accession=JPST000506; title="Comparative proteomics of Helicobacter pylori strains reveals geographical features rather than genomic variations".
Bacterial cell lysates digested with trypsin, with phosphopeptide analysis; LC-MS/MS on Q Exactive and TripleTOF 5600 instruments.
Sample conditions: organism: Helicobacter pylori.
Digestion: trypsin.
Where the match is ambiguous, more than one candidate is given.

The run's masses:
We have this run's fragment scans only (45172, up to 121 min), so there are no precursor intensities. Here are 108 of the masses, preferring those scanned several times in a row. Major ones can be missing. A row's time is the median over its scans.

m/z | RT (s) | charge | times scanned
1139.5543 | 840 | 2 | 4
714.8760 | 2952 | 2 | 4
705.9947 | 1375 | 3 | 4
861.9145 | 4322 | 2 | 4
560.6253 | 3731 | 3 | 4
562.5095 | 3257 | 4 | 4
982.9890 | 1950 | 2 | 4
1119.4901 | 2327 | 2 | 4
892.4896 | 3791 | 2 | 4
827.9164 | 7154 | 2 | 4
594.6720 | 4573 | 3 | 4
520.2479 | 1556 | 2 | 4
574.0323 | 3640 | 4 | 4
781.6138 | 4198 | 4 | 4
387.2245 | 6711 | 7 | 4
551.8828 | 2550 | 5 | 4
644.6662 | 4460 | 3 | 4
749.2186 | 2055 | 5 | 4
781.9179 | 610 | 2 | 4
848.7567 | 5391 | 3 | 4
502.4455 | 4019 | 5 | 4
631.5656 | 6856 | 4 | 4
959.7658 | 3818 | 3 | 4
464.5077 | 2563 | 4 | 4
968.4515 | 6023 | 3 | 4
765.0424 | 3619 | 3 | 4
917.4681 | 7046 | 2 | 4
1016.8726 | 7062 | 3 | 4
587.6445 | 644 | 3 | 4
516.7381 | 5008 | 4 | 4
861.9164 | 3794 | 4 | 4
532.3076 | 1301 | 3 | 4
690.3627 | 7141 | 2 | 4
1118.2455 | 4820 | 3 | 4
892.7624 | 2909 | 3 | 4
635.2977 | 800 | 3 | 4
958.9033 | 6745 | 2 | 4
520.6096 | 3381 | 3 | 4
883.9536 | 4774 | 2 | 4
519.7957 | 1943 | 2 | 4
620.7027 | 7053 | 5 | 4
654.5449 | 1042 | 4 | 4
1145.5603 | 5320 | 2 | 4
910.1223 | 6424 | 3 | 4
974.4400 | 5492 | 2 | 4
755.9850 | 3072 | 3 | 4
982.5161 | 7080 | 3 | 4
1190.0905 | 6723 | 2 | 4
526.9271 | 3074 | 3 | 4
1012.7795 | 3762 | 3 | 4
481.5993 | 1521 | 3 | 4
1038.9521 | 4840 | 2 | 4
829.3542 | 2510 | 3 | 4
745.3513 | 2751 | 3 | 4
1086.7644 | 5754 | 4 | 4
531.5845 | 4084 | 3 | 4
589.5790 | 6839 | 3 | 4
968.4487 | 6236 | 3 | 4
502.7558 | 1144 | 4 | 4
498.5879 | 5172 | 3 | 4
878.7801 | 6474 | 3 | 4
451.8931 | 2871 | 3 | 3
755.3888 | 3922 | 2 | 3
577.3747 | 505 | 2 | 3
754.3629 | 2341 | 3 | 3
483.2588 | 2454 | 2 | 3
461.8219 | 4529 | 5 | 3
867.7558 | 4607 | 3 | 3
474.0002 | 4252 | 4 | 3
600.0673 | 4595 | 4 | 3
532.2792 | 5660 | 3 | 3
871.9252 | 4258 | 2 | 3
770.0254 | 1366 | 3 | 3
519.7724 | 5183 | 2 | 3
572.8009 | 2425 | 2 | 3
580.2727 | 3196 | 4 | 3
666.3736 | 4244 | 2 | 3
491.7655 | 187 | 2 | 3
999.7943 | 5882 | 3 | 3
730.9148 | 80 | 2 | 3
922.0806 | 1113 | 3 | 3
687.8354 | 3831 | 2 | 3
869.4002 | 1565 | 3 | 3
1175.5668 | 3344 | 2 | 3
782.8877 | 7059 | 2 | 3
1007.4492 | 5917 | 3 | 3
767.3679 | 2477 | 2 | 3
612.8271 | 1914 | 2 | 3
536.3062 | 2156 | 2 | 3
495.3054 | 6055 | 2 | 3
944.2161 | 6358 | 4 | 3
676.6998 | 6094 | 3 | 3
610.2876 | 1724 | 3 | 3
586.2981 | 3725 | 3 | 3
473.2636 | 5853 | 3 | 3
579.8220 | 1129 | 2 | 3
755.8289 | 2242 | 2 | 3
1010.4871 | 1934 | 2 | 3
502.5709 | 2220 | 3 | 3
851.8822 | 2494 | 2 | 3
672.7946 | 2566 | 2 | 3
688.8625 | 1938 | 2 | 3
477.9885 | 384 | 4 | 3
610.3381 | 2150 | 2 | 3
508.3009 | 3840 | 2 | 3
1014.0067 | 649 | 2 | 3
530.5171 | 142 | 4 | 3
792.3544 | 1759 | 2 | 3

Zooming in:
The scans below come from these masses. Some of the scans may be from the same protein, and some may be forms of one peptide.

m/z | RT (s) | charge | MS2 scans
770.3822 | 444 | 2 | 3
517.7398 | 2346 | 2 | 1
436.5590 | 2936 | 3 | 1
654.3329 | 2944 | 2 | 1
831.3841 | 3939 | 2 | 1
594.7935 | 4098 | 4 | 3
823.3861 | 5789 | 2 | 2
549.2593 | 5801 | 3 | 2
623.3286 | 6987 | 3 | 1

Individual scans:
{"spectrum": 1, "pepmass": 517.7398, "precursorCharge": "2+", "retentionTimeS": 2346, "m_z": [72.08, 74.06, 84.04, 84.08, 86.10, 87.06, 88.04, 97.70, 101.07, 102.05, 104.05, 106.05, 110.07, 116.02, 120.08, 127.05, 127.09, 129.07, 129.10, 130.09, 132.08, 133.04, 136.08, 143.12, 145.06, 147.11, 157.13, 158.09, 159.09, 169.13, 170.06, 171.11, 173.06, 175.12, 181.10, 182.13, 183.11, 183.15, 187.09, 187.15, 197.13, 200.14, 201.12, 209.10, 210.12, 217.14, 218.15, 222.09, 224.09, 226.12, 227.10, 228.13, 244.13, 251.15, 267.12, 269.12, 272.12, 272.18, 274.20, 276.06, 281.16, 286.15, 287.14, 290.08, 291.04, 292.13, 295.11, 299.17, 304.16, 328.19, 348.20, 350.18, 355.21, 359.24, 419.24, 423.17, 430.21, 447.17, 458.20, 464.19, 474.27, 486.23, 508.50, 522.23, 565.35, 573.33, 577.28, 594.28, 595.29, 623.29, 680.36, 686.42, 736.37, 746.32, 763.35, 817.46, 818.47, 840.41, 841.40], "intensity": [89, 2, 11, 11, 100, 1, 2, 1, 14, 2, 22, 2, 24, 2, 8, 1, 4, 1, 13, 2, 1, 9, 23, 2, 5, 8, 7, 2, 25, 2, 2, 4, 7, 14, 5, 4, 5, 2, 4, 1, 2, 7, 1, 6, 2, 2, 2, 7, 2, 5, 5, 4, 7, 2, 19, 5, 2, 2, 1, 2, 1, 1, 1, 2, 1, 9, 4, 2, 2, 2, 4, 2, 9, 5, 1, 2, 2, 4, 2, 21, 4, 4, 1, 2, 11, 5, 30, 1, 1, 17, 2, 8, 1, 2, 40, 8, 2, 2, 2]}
Peaks accounted for:
- y1 +R, 175.12
- y2 +E, 304.16
- y3 +C(cam), 464.19
- y4 +L, 577.28
- y5 +W, 763.35
- b2 +N(deam)G, 173.06
- b3 +V, 272.12
- b4 +W, 458.20
- y1-NH3, 158.09
- y2-H2O, 286.15
- y2-NH3, 287.14
- y3-NH3, 447.17
- y5-NH3, 746.32
- a1, 88.04
- a2, 145.06
- a3, 244.13
- a4, 430.21
- internal C(cam)E, 290.08
- V immonium, 72.08
- E-H2O immonium, 84.04
- L/I immonium, 86.10
- E immonium, 102.05
- C(cam) immonium, 133.04
- W immonium, 159.09
Peptide: N(deam)GVWLC(cam)ER (prob. 98%)
Source protein: 2-dehydro-3-deoxyphosphooctonate aldolase (kdsA, P56060)

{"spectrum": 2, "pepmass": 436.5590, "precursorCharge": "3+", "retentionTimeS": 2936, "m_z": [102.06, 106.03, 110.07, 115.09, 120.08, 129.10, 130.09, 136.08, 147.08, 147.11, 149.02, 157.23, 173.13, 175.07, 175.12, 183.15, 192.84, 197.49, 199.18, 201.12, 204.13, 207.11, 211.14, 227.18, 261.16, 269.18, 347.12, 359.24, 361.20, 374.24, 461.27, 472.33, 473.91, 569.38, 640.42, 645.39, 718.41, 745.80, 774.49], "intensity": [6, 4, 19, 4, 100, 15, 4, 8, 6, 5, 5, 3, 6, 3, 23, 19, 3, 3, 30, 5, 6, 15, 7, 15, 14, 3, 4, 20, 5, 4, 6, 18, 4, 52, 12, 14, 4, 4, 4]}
Peaks accounted for:
- y1 +R, 175.12
- y3 +LA, 359.24
- y4 +I, 472.33
- y5 +P, 569.38
- y6 +A, 640.42
- b2 +SS, 175.07
- b4 +GD, 347.12
- a2, 147.08
- internal PI-CO, 183.15
- internal IL-CO, 199.18
- internal PI, 211.14
- internal IL, 227.18
- F immonium, 120.08
Peptide: SSGDSSFAPILAR (prob. 99%)
Source protein: 2-dehydro-3-deoxyphosphooctonate aldolase (kdsA, P56060)

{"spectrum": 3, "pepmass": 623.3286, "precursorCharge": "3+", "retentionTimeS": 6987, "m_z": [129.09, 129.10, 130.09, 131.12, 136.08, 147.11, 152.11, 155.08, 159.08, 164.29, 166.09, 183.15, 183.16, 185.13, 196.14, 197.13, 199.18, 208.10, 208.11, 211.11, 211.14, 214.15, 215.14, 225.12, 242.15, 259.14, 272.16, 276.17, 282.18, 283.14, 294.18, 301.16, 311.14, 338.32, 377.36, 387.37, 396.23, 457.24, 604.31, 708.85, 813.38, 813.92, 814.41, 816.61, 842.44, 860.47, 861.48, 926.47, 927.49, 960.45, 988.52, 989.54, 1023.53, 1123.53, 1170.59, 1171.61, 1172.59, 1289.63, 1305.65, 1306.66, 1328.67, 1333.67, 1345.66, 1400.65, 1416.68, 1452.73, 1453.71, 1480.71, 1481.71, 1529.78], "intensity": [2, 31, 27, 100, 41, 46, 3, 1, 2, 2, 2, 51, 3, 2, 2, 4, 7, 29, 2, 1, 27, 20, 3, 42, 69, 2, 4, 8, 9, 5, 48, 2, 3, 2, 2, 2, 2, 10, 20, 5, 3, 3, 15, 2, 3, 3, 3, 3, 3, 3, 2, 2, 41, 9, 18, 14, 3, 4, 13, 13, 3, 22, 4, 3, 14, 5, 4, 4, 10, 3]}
Peaks accounted for:
- y1 +K, 147.11
- y2 +F, 294.18
- y3 +Y, 457.24
- y4 +F, 604.31
- y7 +RLD, 988.52
- y10 +NNE, 1345.66
- y11 +A, 1416.68
- y11²⁺, 708.85
- y12 +L, 1529.78
- y13²⁺ +P, 813.92
- b2 +LQ, 242.15
- y1-H2O, 129.10
- y1-NH3, 130.09
- y2-H2O, 276.17
- y6-H2O, 814.41
- b2-NH3, 225.12
- a2, 214.15
- internal PL-CO, 183.15
- internal LA, 185.13
- internal PL, 211.14
- internal PLA, 282.18
- internal FY-CO, 283.14
- internal FY, 311.14
- internal PLAN, 396.23
- Y immonium, 136.08
Peptide: LQPLANNERLDFYFK (prob. 99%)
Source protein: 2-dehydro-3-deoxyphosphooctonate aldolase (kdsA, P56060)

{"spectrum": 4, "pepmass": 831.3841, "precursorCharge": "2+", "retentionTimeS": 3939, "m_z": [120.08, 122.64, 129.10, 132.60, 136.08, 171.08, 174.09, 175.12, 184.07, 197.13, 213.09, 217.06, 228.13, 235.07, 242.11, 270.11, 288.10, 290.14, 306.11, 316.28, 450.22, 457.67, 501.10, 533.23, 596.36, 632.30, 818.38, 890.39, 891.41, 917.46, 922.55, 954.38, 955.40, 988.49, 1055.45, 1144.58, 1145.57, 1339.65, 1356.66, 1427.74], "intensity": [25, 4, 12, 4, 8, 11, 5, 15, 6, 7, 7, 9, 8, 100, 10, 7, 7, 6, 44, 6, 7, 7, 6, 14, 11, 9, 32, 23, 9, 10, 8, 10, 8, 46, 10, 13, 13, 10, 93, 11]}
Peaks accounted for:
- y1 +R, 175.12
- y2 +D, 290.14
- y4 +NE, 533.23
- y5 +V, 632.30
- y6 +W, 818.38
- y7 +V, 917.46
- y8 +A, 988.49
- y10 +GV, 1144.58
- y12 +PD, 1356.66
- b2 +M(ox)S, 235.07
- b3 +A, 306.11
- y7-H2O²⁺, 450.22
- b2-CH4SO, 171.08
- b2-H2O, 217.06
- b3-CH4SO, 242.11
- b3-H2O, 288.10
- internal PD, 213.09
- internal GVA, 228.13
- internal PDG, 270.11
- y10+i, 1145.57
Peptide: M(ox)SAPDGVAVWVNEDR (prob. 99%)
Source protein: 4Fe-4S dicluster domain-containing protein (ECC12_01930, A0A438PWP9)

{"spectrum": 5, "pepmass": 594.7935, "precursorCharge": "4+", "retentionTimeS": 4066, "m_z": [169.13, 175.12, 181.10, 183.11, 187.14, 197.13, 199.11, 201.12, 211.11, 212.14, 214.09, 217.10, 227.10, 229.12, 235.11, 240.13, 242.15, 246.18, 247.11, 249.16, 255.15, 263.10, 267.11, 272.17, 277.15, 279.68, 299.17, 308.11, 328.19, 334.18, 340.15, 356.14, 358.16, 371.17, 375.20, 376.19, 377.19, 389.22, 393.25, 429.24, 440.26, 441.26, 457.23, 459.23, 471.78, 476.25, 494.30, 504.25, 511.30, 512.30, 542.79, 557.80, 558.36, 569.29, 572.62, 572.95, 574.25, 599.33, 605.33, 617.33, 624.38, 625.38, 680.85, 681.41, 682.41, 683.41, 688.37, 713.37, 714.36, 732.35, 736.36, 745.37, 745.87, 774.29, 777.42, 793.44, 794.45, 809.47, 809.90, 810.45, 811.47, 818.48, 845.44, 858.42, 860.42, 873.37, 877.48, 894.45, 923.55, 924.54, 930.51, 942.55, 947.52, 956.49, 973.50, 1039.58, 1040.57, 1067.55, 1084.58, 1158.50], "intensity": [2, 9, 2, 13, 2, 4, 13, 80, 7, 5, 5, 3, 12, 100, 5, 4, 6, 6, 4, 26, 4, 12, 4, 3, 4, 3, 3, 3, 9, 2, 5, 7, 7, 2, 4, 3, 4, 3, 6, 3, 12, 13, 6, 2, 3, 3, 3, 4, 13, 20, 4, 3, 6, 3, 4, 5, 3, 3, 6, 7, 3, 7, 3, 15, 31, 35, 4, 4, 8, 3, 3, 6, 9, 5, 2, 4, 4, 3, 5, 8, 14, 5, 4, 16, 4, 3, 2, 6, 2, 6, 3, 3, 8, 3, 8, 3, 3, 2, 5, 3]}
Peaks accounted for: none made
Peptide: unassigned

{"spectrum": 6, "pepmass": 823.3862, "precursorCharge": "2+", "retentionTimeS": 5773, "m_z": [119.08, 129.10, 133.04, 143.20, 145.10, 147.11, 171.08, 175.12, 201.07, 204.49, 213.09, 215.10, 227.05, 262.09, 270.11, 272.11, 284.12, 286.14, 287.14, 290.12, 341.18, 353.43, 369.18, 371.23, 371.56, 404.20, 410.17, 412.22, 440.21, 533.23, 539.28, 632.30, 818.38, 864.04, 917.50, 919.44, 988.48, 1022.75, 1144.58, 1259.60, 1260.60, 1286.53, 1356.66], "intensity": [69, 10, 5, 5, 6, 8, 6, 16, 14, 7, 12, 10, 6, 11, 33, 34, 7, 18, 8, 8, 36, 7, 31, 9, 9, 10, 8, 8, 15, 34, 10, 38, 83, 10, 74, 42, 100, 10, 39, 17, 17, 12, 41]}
Relative to scan 4, this peptide measures about 16.00 Da lighter. Shared peaks include that scan's y1, y4, y5, y6, y8, y10 and y12. Moved by the same mass: that scan's b3 to 290.12.
Peaks accounted for:
- y1 +R, 175.12
- y4 +NED, 533.23
- y5 +V, 632.30
- y6 +W, 818.38
- y8 +AV, 988.48
- y10 +GV, 1144.58
- y11 +D, 1259.60
- y12 +P, 1356.66
- b3 +MSA, 290.12
- b2-H2O, 201.07
- b3-H2O, 272.11
- internal PD, 213.09
- internal PDG, 270.11
- internal PDGV, 369.18
- internal PDGVA, 440.21
- internal PDGVAV, 539.28
- y11+i, 1260.60
Peptide: MSAPDGVAVWVNEDR (prob. 99%)
Source protein: 4Fe-4S dicluster domain-containing protein (ECC12_01930, A0A438PWP9)

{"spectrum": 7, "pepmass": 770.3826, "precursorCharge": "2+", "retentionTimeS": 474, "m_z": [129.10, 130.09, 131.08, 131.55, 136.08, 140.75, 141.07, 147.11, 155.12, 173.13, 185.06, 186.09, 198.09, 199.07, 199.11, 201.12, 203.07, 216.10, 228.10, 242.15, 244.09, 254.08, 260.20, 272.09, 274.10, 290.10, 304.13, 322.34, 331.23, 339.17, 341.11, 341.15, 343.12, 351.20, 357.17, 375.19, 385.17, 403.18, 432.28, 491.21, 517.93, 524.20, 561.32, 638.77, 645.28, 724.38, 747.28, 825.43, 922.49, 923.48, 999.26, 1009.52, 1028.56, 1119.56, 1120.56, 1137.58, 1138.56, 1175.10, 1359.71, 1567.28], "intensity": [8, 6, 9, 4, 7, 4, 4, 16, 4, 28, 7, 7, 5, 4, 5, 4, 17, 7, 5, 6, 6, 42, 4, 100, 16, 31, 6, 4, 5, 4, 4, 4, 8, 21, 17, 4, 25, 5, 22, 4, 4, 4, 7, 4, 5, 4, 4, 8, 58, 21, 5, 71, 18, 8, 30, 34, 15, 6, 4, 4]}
Peaks accounted for:
- y1 +K, 147.11
- y2 +L, 260.20
- y3 +A, 331.23
- y4 +T, 432.28
- y5 +E, 561.32
- y6 +Y, 724.38
- y7 +T, 825.43
- y8 +P, 922.49
- y9 +S, 1009.52
- y10 +Q, 1137.58
- b2 +DS, 203.07
- b3 +S, 290.10
- b4 +I, 403.18
- y1-H2O, 129.10
- y1-NH3, 130.09
- y10-H2O, 1119.56
- y10-NH3, 1120.56
- b2-H2O, 185.06
- b3-H2O, 272.09
- b4-H2O, 385.17
- a4, 375.19
- internal SI-CO, 173.13
- internal QS-H2O, 198.09
- internal PT, 199.11
- internal SI, 201.12
- internal QS, 216.10
- internal IQ, 242.15
- internal PTYE, 491.21
- Y immonium, 136.08
Peptide: DSSIQSPTYETALK (prob. 99%)
Source protein: a variant or close relative of 2-dehydro-3-deoxyphosphooctonate aldolase (kdsA, P56060)

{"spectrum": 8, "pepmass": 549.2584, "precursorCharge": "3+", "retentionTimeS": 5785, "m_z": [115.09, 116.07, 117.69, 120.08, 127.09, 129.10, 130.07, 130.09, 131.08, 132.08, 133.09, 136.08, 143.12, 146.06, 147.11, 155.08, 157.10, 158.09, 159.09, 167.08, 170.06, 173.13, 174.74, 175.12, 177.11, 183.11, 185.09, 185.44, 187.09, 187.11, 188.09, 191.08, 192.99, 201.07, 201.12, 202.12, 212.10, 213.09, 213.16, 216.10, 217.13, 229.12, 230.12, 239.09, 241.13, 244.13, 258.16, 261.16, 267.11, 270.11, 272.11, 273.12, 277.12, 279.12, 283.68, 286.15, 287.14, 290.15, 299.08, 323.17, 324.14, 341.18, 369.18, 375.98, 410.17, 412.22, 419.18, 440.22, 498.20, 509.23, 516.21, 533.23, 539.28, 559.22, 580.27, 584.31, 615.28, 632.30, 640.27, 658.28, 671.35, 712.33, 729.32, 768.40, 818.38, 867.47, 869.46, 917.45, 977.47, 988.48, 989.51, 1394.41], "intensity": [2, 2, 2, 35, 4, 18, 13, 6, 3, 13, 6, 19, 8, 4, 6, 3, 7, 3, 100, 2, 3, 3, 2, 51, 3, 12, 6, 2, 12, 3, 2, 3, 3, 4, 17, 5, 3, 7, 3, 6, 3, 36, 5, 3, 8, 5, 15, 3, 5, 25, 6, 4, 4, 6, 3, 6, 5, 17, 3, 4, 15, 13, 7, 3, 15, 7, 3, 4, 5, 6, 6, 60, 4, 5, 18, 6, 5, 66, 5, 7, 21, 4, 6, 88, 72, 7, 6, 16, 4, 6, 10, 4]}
Same neutral mass as scan 6, at another charge and at about the same time. Shared peaks include scan 6's y1, y4, y5, y6 and y8.
Peaks accounted for:
- y1 +R, 175.12
- y2 +D, 290.15
- y3 +E, 419.18
- y4 +N, 533.23
- y5 +V, 632.30
- y6 +W, 818.38
- y7 +V, 917.45
- y8 +A, 988.48
- b6, 559.22
- b7 +V, 658.28
- b8 +A, 729.32
- y1-NH3, 158.09
- y2-NH3, 273.12
- y4-NH3, 516.21
- b2-H2O, 201.07
- b3-H2O, 272.11
- b7-H2O, 640.27
- a2, 191.08
- internal GV-CO, 129.10
- internal GV, 157.10
- internal PD-CO, 185.09
- internal PD, 213.09
- internal VW-CO, 258.16
- internal PDG, 270.11
- internal VW, 286.15
- internal PDGV, 369.18
- internal PDGVA, 440.22
- internal PDGVAV, 539.28
- W immonium, 159.09
Peptide: MSAPDGVAVWVNEDR (prob. 99%)
Source protein: 4Fe-4S dicluster domain-containing protein (ECC12_01930, A0A438PWP9)

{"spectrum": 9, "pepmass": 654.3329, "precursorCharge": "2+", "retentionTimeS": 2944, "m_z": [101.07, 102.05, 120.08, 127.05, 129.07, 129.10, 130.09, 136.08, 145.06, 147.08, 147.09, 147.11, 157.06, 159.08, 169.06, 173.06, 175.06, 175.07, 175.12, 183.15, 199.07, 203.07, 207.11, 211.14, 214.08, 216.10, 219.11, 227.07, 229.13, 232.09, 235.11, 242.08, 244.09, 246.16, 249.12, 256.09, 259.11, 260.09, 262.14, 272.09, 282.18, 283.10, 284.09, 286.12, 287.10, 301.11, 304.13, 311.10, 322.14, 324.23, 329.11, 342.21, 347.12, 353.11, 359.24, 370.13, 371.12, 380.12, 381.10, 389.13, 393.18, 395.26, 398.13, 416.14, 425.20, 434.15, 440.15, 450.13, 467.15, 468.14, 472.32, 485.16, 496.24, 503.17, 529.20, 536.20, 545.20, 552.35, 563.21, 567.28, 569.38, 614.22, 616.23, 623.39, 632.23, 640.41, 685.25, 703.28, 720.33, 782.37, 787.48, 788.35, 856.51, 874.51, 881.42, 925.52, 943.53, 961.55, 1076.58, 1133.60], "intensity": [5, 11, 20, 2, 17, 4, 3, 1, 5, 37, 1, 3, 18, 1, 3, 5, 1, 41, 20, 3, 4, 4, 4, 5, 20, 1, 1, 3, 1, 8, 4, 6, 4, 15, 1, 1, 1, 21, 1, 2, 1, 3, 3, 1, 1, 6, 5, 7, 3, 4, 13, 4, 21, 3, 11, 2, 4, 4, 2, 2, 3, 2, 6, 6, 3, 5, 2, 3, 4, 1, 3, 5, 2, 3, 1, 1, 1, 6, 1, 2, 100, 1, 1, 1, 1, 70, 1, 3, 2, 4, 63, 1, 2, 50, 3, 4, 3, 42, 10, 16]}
Same neutral mass as scan 2, at another charge and at about the same time. Recurring here: scan 2's b2, b4, y1, y3, y4, y5 and y6.
Peaks accounted for:
- y1 +R, 175.12
- y2 +A, 246.16
- y3 +L, 359.24
- y4 +I, 472.32
- y5 +P, 569.38
- y6 +A, 640.41
- y7 +F, 787.48
- y8 +S, 874.51
- y9 +S, 961.55
- y10 +D, 1076.58
- y11 +G, 1133.60
- b2 +SS, 175.07
- b3 +G, 232.09
- b4 +D, 347.12
- b5 +S, 434.15
- y2-NH3, 229.13
- y3-NH3, 342.21
- y5-NH3, 552.35
- y6-NH3, 623.39
- y8-H2O, 856.51
- y9-H2O, 943.53
- b2-H2O, 157.06
- b3-H2O, 214.08
- b4-H2O, 329.11
- b5-H2O, 416.14
- b6-H2O, 503.17
- a2, 147.08
- internal SG-H2O, 127.05
- internal SG, 145.06
- internal GD, 173.06
- internal PI-CO, 183.15
- internal DS, 203.07
- internal SF-CO, 207.11
- internal PI, 211.14
- internal FA, 219.11
- internal SF, 235.11
- internal SGD-H2O, 242.08
- internal SGD, 260.09
- internal API, 282.18
- internal SSF-H2O, 304.13
- internal SSF, 322.14
- internal PIL, 324.23
- internal SSFA, 393.18
- internal APIL, 395.26
- F immonium, 120.08
Peptide: SSGDSSFAPILAR (prob. 99%)
Source protein: 2-dehydro-3-deoxyphosphooctonate aldolase (kdsA, P56060)

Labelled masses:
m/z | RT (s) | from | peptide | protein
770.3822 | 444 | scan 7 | DSSIQSPTYETALK | a variant or close relative of kdsA
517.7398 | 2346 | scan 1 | N(deam)GVWLC(cam)ER | kdsA
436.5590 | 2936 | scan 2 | SSGDSSFAPILAR | kdsA
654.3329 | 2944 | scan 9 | SSGDSSFAPILAR | kdsA
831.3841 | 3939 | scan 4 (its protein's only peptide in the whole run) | M(ox)SAPDGVAVWVNEDR | 4Fe-4S dicluster domain-containing protein (A0A438PWP9) (rests on one peptide)
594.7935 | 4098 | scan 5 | unknown | -
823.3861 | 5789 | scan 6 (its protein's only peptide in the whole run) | MSAPDGVAVWVNEDR | 4Fe-4S dicluster domain-containing protein (A0A438PWP9) (rests on one peptide)
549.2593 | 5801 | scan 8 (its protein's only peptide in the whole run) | MSAPDGVAVWVNEDR | 4Fe-4S dicluster domain-containing protein (A0A438PWP9) (rests on one peptide)
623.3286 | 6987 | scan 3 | LQPLANNERLDFYFK | kdsA

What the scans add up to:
- Scans 1, 2, 3, 7 and 9: 4 peptides of 2-dehydro-3-deoxyphosphooctonate aldolase (kdsA, P56060) or of its close relatives.